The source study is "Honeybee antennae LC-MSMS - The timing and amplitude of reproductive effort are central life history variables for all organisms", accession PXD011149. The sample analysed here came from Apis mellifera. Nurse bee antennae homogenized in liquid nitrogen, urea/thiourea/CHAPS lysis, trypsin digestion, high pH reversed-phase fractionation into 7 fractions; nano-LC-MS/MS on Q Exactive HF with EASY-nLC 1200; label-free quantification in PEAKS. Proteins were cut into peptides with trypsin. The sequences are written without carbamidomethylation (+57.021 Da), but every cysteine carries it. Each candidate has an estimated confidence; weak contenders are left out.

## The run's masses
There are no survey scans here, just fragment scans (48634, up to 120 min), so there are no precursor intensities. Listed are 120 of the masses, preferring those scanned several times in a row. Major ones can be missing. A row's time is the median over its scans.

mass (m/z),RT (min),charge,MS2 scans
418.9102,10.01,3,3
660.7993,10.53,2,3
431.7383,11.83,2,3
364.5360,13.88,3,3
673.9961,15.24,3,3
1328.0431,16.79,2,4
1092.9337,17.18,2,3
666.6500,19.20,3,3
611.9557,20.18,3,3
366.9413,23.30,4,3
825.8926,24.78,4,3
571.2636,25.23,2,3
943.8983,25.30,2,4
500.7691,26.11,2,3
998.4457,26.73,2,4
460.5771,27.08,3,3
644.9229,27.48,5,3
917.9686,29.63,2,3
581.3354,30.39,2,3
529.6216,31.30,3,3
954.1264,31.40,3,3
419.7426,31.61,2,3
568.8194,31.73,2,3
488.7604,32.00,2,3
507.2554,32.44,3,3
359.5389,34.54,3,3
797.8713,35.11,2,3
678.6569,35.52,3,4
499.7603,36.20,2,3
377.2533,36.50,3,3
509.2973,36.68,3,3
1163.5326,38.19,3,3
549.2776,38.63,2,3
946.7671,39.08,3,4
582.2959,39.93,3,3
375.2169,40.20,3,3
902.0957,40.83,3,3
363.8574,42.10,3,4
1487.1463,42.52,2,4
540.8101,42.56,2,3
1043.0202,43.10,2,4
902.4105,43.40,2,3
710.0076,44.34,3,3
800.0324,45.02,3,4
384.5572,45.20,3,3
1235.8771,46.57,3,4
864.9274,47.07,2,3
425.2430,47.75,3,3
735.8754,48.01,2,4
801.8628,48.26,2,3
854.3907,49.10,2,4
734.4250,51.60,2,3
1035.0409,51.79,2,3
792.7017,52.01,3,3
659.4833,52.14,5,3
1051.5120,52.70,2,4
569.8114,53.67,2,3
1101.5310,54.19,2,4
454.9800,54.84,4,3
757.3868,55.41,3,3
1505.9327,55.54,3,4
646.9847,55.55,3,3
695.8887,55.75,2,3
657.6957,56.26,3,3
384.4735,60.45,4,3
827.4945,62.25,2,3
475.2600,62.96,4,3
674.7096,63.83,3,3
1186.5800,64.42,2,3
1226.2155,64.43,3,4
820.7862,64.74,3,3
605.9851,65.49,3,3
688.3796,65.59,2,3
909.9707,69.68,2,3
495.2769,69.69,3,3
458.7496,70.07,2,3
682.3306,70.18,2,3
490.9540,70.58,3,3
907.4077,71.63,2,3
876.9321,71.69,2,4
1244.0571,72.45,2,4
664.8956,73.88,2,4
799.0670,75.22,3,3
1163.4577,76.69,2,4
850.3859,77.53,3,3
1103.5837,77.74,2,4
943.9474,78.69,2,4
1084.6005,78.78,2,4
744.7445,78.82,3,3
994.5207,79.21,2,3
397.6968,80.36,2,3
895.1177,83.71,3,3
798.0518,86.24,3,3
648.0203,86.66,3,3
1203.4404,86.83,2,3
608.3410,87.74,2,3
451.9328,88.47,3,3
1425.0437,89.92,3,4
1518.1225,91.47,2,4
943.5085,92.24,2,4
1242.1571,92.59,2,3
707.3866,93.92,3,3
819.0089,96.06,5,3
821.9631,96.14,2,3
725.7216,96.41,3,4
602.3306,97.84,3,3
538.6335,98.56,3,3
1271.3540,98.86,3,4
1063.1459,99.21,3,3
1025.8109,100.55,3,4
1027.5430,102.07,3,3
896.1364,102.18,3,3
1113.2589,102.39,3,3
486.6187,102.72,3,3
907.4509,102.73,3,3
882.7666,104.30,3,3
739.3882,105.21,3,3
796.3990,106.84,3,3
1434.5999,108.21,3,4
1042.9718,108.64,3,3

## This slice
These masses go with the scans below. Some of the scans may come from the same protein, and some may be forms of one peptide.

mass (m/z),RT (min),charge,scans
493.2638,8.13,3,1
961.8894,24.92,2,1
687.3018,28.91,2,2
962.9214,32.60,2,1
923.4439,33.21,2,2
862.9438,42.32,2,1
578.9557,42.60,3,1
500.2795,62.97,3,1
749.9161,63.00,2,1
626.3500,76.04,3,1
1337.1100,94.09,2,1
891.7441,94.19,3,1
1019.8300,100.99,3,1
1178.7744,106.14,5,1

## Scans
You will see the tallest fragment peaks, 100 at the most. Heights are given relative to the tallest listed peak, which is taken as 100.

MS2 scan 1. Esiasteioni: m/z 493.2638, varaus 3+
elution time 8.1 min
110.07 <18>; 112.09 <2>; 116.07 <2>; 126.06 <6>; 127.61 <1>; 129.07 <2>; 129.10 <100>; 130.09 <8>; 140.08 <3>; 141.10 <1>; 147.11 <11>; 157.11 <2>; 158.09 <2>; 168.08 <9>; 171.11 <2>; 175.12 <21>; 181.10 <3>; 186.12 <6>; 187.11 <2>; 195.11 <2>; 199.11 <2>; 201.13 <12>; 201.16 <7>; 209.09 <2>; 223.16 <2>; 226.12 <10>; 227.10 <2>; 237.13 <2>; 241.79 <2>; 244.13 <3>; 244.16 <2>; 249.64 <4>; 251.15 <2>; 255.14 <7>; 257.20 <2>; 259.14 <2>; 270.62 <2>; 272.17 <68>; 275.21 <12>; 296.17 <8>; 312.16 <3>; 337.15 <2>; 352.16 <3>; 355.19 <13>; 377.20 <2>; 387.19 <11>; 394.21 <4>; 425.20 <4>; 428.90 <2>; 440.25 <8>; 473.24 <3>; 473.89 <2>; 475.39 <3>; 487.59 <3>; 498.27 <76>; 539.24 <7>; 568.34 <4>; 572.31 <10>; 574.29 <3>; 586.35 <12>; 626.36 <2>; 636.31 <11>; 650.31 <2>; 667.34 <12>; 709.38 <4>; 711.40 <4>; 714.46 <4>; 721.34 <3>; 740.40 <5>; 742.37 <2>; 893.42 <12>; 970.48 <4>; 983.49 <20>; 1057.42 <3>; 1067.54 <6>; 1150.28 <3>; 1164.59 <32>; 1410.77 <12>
Peak assignments:
498.27 → y4
272.17 → y2
1164.59 → y10
175.12 → y1
667.34 → int. PPTENK
168.08 → b2-H2O
296.17 → b3-H2O
539.24 → int. PPTEN
255.14 → y2-NH3
1067.54 → y9
740.40 → y6
394.21 → b4-NH3
249.64 → y4++
425.20 → int. PPTE
487.59 → prec-NH3+++
574.29 → y10-NH3++
626.36 → y5
158.09 → a2
112.09 → immonium R-NH3
157.11 → y1-H2O
Assignment: QGKPPTENKPEPR
Reliability: 99%
Source protein: Eukaryotic translation initiation factor 4B (LOC409560, A0A7M7MKE6)

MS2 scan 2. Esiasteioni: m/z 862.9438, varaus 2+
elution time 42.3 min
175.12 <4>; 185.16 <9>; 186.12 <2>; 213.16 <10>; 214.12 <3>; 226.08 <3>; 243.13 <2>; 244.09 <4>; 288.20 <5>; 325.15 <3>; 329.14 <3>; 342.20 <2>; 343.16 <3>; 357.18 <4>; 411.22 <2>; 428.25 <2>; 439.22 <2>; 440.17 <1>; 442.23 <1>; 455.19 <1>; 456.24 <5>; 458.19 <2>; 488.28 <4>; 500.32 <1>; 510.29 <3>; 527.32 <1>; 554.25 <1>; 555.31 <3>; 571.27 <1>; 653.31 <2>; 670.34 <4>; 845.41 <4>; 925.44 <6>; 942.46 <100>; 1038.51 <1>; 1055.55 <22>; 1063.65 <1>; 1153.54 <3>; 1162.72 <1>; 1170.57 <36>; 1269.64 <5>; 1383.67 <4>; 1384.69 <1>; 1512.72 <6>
Peak assignments:
942.46 → y8
1170.57 → y10
1055.55 → y9
213.16 → b2
185.16 → a2
925.44 → y8-NH3
1512.72 → y13
1269.64 → y11
456.24 → b4
288.20 → y2
1383.67 → y12
357.18 → int. LEN
175.12 → y1
488.28 → y4
845.41 → y7
670.34 → b6
244.09 → int. EN
329.14 → int. NVD
343.16 → int. ENV
1153.54 → y10-NH3
325.15 → int. ENV-H2O
555.31 → b5
214.12 → int. NV
226.08 → int. EN-H2O
428.25 → a4
653.31 → b6-NH3
458.19 → int. ENVD
243.13 → int. LE
342.20 → b3
439.22 → b4-NH3
186.12 → int. NV-CO
1038.51 → y9-NH3
455.19 → int. PNNE
442.23 → int. NVDI
527.32 → a5
Assignment: VLENVDIPNNEAELR
Reliability: 99%
Source protein: Coronin (LOC409316, A0A7M7IF31)

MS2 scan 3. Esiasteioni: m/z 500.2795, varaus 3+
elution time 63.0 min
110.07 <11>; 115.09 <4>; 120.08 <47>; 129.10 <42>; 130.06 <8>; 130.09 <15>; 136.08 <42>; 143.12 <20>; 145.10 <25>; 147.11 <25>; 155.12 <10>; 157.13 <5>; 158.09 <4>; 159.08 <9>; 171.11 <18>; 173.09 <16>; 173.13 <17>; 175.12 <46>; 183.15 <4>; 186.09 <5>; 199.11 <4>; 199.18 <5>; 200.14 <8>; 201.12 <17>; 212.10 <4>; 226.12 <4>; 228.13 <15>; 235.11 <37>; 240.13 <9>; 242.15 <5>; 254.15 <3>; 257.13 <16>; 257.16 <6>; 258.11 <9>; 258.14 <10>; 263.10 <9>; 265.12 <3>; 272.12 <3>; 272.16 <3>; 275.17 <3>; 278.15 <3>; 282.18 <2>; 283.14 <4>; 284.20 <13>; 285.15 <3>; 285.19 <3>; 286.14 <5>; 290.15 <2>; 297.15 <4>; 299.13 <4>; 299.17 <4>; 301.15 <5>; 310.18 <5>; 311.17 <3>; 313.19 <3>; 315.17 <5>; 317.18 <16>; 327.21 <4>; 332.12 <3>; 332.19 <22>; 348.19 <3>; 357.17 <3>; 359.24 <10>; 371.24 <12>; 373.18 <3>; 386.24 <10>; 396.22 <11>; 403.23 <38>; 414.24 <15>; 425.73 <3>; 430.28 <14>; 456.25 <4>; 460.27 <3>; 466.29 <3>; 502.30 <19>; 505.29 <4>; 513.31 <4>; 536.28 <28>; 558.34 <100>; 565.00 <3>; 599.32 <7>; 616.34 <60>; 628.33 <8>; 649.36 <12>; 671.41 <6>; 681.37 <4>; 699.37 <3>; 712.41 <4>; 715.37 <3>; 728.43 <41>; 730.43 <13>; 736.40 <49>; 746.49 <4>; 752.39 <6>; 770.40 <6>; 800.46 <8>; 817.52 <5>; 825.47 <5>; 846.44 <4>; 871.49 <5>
Peak assignments:
616.34 → y6
129.10 → y1-H2O
403.23 → y4
145.10 → a2
147.11 → y1
332.19 → y3
502.30 → y5
257.13 → int. AGQ
173.09 → b2
130.09 → y1-NH3
228.13 → int. VAG
414.24 → b5
396.22 → b5-H2O
386.24 → a5
258.14 → y2-NH3
258.11 → int. DAA
628.33 → b7
800.46 → y8
599.32 → y6-NH3
770.40 → b9
752.39 → b9-H2O
257.16 → y2-H2O
301.15 → b4
315.17 → y3-NH3
286.14 → int. VDA
871.49 → y9
242.15 → int. AGI
226.12 → b3-H2O
513.31 → b6
712.41 → y7-NH3
283.14 → b4-H2O
327.21 → int. LNV
299.17 → int. ALN
699.37 → b8
313.19 → int. AAGI
285.15 → int. NVA
357.17 → int. VDAA
275.17 → y2
Assignment: TAAGIVDAALNVAGQK
Reliability: 99%
Source protein: protein disulfide-isomerase (412526, A0A7M7R900)

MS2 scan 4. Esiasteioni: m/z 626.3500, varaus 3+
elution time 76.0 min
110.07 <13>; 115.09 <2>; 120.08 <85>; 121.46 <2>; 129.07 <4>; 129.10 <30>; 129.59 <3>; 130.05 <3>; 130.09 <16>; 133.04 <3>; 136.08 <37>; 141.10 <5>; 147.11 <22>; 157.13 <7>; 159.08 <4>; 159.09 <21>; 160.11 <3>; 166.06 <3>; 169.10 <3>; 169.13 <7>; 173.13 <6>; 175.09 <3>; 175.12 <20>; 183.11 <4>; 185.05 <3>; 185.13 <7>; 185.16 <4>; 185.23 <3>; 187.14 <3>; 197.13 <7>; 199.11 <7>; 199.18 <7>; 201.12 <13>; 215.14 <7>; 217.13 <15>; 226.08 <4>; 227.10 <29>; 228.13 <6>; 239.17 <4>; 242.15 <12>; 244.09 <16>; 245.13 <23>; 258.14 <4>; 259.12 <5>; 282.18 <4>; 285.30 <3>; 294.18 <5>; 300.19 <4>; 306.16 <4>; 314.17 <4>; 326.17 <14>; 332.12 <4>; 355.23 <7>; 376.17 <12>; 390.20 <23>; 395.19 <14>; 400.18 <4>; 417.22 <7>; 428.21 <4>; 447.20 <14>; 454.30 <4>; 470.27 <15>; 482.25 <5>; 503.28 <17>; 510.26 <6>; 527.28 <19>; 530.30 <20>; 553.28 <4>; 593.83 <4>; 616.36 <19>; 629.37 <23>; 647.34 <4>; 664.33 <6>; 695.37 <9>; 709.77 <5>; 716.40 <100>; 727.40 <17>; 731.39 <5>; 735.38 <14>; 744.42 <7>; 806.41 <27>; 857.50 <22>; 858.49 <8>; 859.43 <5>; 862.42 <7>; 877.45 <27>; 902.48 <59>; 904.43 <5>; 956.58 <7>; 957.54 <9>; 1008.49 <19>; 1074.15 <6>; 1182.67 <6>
Peak assignments:
129.10 → y1-H2O
390.20 → y3
857.50 → y7
147.11 → y1
616.36 → y5
527.28 → b5
503.28 → y4
727.40 → y6-NH3
130.09 → y1-NH3
395.19 → int. PAPE
326.17 → int. PEV
695.37 → b7
744.42 → y6
157.13 → a2
185.13 → b2
956.58 → y8
355.23 → int. LQI
510.26 → b5-NH3
1182.67 → y10
904.43 → b9-NH3
258.14 → y2-H2O
428.21 → b4
314.17 → b3
454.30 → int. VLQI
Assignment: LAENVPAPEVLQIINEK
Reliability: 99%
Source protein: protein disulfide-isomerase (412526, A0A7M7R900)

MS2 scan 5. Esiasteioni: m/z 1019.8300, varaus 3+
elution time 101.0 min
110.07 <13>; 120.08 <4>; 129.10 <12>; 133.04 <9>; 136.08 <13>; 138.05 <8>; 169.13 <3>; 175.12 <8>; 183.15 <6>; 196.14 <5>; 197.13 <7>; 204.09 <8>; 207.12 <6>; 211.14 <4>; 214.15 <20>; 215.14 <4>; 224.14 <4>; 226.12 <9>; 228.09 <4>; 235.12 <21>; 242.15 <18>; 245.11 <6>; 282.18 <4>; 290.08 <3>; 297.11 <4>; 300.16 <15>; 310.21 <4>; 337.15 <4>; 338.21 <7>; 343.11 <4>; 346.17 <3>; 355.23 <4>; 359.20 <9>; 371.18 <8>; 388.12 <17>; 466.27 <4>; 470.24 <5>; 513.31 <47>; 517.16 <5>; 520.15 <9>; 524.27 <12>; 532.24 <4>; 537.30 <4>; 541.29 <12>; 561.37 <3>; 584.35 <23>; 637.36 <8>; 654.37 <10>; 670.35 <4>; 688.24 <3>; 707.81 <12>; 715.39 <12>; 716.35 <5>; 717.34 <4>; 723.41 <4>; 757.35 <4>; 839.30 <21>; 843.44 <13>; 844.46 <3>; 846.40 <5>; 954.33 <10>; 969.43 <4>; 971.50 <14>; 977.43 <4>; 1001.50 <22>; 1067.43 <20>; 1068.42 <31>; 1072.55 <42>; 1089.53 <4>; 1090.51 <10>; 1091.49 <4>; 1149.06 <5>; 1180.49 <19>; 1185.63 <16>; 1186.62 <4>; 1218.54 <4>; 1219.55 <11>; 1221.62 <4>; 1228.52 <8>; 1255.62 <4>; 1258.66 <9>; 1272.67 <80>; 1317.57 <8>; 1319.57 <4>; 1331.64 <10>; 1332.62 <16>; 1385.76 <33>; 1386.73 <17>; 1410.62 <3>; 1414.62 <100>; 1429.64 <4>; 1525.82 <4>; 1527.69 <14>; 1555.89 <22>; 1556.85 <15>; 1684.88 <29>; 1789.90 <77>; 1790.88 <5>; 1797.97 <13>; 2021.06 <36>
Peak assignments:
1414.62 → y11
839.30 → y6
1067.43 → y8
1180.49 → y9
1527.69 → y12
110.07 → immonium H
707.81 → y11++
954.33 → y7
133.04 → immonium C(cam)
1317.57 → y10
175.12 → y1
Assignment: EVCENKPLCVISVLPHILDCQSECR at M+2
Reliability: 70%
Alternatives: EVCEN(deam)KPLCVISVLPHILDCQSECR at M+1 (5%)
Either deamidation, or the instrument picked a heavier isotope.
Source protein: protein disulfide-isomerase (412526, A0A7M7R900), if the peptide is right

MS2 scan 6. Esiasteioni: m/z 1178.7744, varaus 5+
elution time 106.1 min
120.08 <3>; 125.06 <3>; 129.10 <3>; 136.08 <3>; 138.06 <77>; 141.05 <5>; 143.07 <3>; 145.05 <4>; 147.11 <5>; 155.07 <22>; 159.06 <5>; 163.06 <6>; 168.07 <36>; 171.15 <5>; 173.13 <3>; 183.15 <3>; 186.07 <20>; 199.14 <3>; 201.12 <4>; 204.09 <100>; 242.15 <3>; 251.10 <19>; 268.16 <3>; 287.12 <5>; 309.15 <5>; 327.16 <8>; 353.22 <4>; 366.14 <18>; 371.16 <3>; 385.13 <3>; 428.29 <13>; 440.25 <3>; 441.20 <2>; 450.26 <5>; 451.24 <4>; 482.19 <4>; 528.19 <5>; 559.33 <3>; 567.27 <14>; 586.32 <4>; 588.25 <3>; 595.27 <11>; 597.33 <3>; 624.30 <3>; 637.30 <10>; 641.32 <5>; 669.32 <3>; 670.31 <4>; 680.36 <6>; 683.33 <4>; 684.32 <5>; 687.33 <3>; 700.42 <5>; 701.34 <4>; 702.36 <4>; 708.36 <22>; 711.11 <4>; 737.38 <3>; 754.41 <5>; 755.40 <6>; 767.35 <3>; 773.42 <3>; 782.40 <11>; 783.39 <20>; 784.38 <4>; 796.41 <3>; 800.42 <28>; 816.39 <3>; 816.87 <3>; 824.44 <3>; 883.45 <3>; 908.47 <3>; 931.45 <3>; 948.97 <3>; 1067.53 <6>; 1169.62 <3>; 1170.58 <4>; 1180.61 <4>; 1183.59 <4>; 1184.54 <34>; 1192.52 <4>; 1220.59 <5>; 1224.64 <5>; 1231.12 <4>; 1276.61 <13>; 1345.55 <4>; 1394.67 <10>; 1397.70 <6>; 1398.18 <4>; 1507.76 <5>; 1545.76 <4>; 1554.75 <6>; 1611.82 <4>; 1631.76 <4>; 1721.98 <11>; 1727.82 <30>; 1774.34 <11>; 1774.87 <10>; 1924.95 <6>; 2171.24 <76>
Peak assignments: none
Assignment: unknown

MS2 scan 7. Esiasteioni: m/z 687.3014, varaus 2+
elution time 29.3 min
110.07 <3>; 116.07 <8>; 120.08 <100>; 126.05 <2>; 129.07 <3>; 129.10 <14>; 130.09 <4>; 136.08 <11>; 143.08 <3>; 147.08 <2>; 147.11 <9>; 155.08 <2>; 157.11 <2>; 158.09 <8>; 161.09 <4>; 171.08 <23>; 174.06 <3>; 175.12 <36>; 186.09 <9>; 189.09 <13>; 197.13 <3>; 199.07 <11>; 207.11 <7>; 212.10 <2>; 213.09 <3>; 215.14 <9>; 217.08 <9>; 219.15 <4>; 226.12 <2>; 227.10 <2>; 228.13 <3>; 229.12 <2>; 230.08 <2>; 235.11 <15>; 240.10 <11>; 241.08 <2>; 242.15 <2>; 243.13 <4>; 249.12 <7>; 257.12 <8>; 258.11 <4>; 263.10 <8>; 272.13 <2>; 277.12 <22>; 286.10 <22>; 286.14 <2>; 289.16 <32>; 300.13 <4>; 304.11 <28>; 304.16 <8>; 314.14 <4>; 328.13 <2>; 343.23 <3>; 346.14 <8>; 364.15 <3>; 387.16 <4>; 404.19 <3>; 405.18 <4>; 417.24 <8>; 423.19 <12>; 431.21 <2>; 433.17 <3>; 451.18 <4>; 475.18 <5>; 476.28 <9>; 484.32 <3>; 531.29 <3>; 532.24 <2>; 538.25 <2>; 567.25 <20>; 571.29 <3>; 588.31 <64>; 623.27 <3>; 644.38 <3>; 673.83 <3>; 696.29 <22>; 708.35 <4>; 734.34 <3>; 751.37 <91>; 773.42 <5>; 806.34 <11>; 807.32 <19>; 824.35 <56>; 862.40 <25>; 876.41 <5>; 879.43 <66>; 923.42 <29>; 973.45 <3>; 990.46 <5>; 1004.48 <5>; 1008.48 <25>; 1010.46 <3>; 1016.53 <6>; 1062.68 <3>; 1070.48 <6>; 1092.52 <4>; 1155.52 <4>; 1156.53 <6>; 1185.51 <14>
Peak assignments:
120.08 → immonium F
824.35 → y7
175.12 → y1
289.16 → y3
923.42 → y8
304.11 → b3
171.08 → b2-H2O
696.29 → y6
286.10 → b3-H2O
567.25 → y5
807.32 → y7-NH3
235.11 → int. DF-CO
1185.51 → y10
189.09 → b2
423.19 → a4
240.10 → int. QE-H2O
136.08 → immonium Y
806.34 → y7-H2O
158.09 → y1-NH3
263.10 → int. DF
1070.48 → y9
258.11 → int. QE
161.09 → a2
387.16 → y4-NH3
451.18 → b4
433.17 → b4-H2O
228.13 → int. VQ
404.19 → y4
532.24 → b5-H2O
272.13 → y3-NH3
157.11 → y1-H2O
Assignment: STDFVQEYDGGR
Reliability: 99%
Source protein: protein disulfide-isomerase (412526, A0A7M7R900)
Probable second peptide in the scan: ESFEQYGNIER (2+), giving b2 217.08, y2 304.16, b3 364.15, y3 417.24, y4 531.29, y5 588.31, y6 751.37, y7 879.43, y8 1008.48

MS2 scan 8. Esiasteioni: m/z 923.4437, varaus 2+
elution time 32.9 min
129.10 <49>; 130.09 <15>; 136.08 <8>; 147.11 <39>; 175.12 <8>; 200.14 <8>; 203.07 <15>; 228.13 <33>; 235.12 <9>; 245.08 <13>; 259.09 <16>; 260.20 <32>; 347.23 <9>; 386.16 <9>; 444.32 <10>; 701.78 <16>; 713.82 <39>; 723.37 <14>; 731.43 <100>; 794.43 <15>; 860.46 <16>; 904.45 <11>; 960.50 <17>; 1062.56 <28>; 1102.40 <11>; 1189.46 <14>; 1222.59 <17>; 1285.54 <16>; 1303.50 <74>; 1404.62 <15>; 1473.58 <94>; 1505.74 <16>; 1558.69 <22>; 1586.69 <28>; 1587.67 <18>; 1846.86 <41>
Peak assignments:
1473.58 → b14
1303.50 → b12
129.10 → y1-H2O
147.11 → y1
260.20 → y2
1586.69 → b15
1558.69 → a15
701.78 → b13++
130.09 → y1-NH3
1189.46 → b11
444.32 → y4
386.16 → b3
Assignment: (ac)-VDEAGDRDDSSNVAIIK
Reliability: 90%
Source protein: Transmembrane protein 11, mitochondrial (408748, A0A7M7GRK9)
Probable second peptide in the scan: SDEEYCTTEPSSLSLK (2+), giving b2 203.07, y3 347.23, y7 731.43, y10 1062.56, y11 1222.59

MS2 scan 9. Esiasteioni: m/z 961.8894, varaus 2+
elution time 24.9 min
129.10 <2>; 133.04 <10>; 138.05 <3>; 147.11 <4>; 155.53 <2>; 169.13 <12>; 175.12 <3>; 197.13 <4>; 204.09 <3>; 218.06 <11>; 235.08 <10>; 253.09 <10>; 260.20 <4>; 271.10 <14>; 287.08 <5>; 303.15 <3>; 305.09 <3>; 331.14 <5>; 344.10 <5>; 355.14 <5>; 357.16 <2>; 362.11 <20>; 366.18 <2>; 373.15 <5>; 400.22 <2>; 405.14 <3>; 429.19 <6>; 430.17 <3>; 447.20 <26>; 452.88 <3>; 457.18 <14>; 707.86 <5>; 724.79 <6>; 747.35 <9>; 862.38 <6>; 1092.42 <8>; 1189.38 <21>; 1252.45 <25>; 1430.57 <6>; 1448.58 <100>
Peak assignments:
1448.58 → y12
1252.45 → y10
362.11 → b4
457.18 → b5-H2O
169.13 → int. PV-CO
218.06 → int. CG
133.04 → immonium C(cam)
747.35 → y6
1092.42 → y9
724.79 → y12++
862.38 → y7
1430.57 → y12-H2O
331.14 → int. CGI
287.08 → b3-H2O
344.10 → b4-H2O
147.11 → y1
197.13 → int. PV
260.20 → y2
305.09 → b3
357.16 → int. PVC
129.10 → y1-H2O
Assignment: GSCGIPVCDDDNEEDIK
Reliability: 98%
Source protein: Uncharacterized protein LOC551765 (551765, A0A7M7GTU5)

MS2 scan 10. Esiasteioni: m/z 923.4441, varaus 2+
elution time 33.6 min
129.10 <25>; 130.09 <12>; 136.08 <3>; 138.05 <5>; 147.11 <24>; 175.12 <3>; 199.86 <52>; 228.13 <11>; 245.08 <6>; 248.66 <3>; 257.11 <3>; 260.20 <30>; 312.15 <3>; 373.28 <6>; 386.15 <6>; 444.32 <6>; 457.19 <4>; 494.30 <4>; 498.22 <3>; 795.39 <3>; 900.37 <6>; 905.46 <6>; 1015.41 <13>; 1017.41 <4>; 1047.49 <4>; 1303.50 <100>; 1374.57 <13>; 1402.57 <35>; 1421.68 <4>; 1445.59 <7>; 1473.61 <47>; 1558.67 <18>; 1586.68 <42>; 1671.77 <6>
Same precursor as scan 8. Shared peaks include that scan's b3, b12, b14, b15, y1, y2 and y4.
Peak assignments:
1303.50 → b12
1473.61 → b14
1586.68 → b15
1402.57 → b13
260.20 → y2
129.10 → y1-H2O
147.11 → y1
1374.57 → a13
130.09 → y1-NH3
386.15 → b3
444.32 → y4
900.37 → b8
373.28 → y3
245.08 → int. DE
457.19 → b4
257.11 → b2
795.39 → y15++
Assignment: (ac)-VDEAGDRDDSSNVAIIK
Reliability: 99%
Source protein: Transmembrane protein 11, mitochondrial (408748, A0A7M7GRK9)

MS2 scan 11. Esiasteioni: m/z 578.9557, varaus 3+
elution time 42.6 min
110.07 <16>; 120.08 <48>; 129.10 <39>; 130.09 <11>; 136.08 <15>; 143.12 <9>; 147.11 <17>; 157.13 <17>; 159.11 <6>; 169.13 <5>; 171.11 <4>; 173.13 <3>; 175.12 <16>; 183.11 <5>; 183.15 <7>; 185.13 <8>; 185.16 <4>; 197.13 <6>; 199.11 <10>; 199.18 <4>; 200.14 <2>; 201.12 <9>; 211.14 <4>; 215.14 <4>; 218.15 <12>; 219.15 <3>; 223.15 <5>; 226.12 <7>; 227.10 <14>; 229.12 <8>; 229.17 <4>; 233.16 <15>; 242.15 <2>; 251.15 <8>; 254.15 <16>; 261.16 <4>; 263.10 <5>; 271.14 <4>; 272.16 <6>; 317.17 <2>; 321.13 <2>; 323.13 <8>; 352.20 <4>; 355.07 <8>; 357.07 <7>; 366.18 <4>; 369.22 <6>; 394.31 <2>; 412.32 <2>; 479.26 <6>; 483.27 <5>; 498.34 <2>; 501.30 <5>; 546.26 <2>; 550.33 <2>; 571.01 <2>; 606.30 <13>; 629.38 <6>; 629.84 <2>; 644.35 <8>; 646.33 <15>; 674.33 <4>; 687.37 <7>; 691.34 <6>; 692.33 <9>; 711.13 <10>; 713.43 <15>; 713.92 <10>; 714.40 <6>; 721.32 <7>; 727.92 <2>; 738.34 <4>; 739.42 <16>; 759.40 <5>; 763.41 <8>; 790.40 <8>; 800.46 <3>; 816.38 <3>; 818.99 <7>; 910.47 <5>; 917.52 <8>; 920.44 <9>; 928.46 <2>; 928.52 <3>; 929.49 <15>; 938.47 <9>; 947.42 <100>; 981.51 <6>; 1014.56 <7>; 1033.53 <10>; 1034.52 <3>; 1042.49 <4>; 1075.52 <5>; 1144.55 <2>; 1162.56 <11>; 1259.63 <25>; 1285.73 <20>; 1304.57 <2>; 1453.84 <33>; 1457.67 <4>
Peak assignments:
947.42 → y8
120.08 → immonium F
175.12 → y1
233.16 → a2
136.08 → immonium Y
606.30 → y5
721.32 → y6
1075.52 → y9
1457.67 → y13-NH3
261.16 → b2
1304.57 → y11
Assignment: IFGIDNKPEDYNGPR
Reliability: 98%
Source protein: protein disulfide-isomerase (412526, A0A7M7R900)

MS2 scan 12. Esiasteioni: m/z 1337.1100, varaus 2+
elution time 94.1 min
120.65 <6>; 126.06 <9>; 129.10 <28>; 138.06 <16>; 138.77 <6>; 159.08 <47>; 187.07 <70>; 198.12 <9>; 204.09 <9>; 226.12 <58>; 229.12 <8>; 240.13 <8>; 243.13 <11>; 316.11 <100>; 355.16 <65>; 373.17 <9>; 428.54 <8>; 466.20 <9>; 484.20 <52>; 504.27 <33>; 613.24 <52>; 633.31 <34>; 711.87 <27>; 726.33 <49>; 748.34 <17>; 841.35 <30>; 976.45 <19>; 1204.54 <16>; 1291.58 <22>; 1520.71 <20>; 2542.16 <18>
Peak assignments:
316.11 → b3
187.07 → b2
355.16 → int. PQE
226.12 → int. PQ
613.24 → int. PQEEE
484.20 → int. PQEE
726.33 → int. PQEEEI
159.08 → a2
633.31 → y5
504.27 → y4
1291.58 → y11
976.45 → y8
2542.16 → b22
748.34 → y6
1204.54 → y10
243.13 → y2-H2O
373.17 → int. DEK
198.12 → int. PQ-CO
229.12 → int. ID
Assignment: DAELPQEEEIDLSDIDLDEKDEL
Reliability: 90%
Source protein: protein disulfide-isomerase (412526, A0A7M7R900)

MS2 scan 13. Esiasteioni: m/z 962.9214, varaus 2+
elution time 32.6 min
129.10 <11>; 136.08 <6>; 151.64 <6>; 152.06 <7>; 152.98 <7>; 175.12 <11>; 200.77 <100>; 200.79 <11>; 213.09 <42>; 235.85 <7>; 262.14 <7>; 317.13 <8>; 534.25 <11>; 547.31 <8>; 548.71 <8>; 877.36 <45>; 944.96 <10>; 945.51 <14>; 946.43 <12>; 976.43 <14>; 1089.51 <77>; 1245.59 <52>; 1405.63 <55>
Peak assignments:
1089.51 → y9
1405.63 → y12
1245.59 → y11
877.36 → y7
213.09 → int. PD
976.43 → y8
534.25 → y4
175.12 → y1
136.08 → immonium Y
Assignment: GSPDYCGVLVNNDTEER
Reliability: 90%
Source protein: Uncharacterized protein LOC551765 (551765, A0A7M7GTU5)

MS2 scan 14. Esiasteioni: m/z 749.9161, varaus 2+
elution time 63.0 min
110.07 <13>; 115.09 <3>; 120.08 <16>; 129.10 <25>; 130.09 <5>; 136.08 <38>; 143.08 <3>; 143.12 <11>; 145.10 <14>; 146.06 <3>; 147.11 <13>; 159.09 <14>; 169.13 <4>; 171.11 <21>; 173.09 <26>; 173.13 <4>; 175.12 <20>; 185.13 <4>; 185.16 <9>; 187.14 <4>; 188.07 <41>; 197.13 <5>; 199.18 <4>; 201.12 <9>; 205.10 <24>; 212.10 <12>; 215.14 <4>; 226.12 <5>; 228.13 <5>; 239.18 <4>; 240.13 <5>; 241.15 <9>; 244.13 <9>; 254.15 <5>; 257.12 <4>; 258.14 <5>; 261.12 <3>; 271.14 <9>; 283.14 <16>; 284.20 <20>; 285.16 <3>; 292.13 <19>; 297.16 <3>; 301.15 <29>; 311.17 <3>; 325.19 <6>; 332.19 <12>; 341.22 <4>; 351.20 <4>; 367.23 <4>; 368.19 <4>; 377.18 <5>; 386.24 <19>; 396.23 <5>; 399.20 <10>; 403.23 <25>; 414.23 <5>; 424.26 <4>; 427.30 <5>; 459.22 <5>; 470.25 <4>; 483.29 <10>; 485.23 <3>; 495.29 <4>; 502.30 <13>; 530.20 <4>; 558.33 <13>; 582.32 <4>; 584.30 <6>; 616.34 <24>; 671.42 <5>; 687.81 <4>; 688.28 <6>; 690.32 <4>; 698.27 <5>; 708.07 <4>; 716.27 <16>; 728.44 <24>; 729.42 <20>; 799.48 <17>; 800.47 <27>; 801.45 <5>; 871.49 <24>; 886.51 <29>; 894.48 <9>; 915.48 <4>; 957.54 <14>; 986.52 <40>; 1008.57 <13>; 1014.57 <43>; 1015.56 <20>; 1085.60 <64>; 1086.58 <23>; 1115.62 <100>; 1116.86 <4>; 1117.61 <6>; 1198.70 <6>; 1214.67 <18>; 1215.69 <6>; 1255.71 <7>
Same neutral mass as scan 3, at another charge and at about the same time. Recurring here: that scan's b5, y1, y3, y4, y5, y6, y8 and y9.
Peak assignments:
1085.60 → y11
986.52 → y10
301.15 → b4
800.47 → y8
173.09 → b2
403.23 → y4
129.10 → y1-H2O
616.34 → y6
871.49 → y9
729.42 → y7
386.24 → a5
283.14 → b4-H2O
145.10 → a2
147.11 → y1
502.30 → y5
332.19 → y3
244.13 → b3
1255.71 → y13
1198.70 → y12
130.09 → y1-NH3
414.23 → b5
258.14 → y2-NH3
226.12 → b3-H2O
396.23 → b5-H2O
228.13 → int. VAG
495.29 → b6-H2O
257.12 → int. AGQ
341.22 → int. AGIV
285.16 → int. NVA
Assignment: TAAGIVDAALNVAGQK
Reliability: 99%
Source protein: protein disulfide-isomerase (412526, A0A7M7R900)

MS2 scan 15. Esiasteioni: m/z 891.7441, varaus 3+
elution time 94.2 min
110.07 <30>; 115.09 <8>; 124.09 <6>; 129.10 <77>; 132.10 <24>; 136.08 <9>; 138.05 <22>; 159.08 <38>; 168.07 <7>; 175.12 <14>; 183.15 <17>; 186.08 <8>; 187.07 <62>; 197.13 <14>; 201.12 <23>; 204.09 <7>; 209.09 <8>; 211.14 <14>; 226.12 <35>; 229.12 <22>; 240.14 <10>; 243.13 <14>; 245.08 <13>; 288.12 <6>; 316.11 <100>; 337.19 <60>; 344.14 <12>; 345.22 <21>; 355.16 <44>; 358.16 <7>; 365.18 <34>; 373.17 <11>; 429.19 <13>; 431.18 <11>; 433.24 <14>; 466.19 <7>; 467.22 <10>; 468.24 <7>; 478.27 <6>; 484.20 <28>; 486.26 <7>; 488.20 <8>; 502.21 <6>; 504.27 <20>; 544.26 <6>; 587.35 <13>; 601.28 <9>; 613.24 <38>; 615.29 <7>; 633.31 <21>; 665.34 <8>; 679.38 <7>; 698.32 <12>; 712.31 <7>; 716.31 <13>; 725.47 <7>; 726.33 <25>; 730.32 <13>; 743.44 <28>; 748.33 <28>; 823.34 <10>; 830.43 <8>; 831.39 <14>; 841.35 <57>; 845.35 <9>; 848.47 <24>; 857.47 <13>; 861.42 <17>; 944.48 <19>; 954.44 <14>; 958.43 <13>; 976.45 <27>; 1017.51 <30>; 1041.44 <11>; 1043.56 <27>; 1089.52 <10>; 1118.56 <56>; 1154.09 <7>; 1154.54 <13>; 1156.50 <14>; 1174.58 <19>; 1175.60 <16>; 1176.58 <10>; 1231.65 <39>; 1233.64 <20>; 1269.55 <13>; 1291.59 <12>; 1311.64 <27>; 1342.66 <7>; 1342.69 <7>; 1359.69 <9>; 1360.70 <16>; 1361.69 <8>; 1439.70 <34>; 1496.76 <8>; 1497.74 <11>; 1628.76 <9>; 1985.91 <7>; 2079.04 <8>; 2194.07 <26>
The same neutral mass as scan 12, at another charge and at about the same time. Shared peaks include scan 12's b2, b3, y4, y5, y6, y8 and y11.
Peak assignments:
316.11 → b3
187.07 → b2
355.16 → int. PQE
613.24 → int. PQEEE
159.08 → a2
484.20 → int. PQEE
748.33 → y6
976.45 → y8
726.33 → int. PQEEEI
132.10 → y1
633.31 → y5
504.27 → y4
861.42 → y7
243.13 → y2-H2O
1269.55 → b11
730.32 → y6-H2O
429.19 → b4
958.43 → y8-H2O
1154.54 → b10
1291.59 → y11
344.14 → int. DID
431.18 → int. DLSD
1041.44 → b9
373.17 → int. DEK
1089.52 → y9
488.20 → int. DEKD
358.16 → y3-H2O
486.26 → y4-H2O
468.24 → int. ELPQ
615.29 → y5-H2O
502.21 → int. EKDE
288.12 → a3
Assignment: DAELPQEEEIDLSDIDLDEKDEL
Reliability: 99%
Source protein: protein disulfide-isomerase (412526, A0A7M7R900)

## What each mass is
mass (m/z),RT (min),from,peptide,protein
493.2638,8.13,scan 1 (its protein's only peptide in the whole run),QGKPPTENKPEPR,Eukaryotic translation initiation factor 4B (A0A7M7MKE6) (rests on one peptide)
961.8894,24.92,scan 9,GSCGIPVCDDDNEEDIK,Uncharacterized protein LOC551765 (A0A7M7GTU5)
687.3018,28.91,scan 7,STDFVQEYDGGR,protein disulfide-isomerase (A0A7M7R900)
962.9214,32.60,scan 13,GSPDYCGVLVNNDTEER,Uncharacterized protein LOC551765 (A0A7M7GTU5)
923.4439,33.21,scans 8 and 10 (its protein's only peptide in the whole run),(ac)-VDEAGDRDDSSNVAIIK,"Transmembrane protein 11, mitochondrial (A0A7M7GRK9) (rests on one peptide)"
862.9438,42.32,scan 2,VLENVDIPNNEAELR,Coronin (A0A7M7IF31)
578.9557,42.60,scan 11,IFGIDNKPEDYNGPR,protein disulfide-isomerase (A0A7M7R900)
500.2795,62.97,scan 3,TAAGIVDAALNVAGQK,protein disulfide-isomerase (A0A7M7R900)
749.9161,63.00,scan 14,TAAGIVDAALNVAGQK,protein disulfide-isomerase (A0A7M7R900)
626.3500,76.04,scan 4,LAENVPAPEVLQIINEK,protein disulfide-isomerase (A0A7M7R900)
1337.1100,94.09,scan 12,DAELPQEEEIDLSDIDLDEKDEL,protein disulfide-isomerase (A0A7M7R900)
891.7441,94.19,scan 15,DAELPQEEEIDLSDIDLDEKDEL,protein disulfide-isomerase (A0A7M7R900)
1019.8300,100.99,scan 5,EVCENKPLCVISVLPHILDCQSECR at M+2 (uncertain),"protein disulfide-isomerase (A0A7M7R900), if the peptide is right"
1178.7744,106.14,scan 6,not assigned,-

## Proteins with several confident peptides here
- Scans 3, 4, 7, 11, 12, 14 and 15: 5 peptides of protein disulfide-isomerase (412526, A0A7M7R900). These scans cover residues 99-129, 234-245, 258-274 and 405-427 of its 427 residues. Scan 5 may belong here too.
- Scans 9 and 13: 2 peptides of Uncharacterized protein LOC551765 (551765, A0A7M7GTU5). These scans cover residues 99-115 and 258-274 of its 446 residues.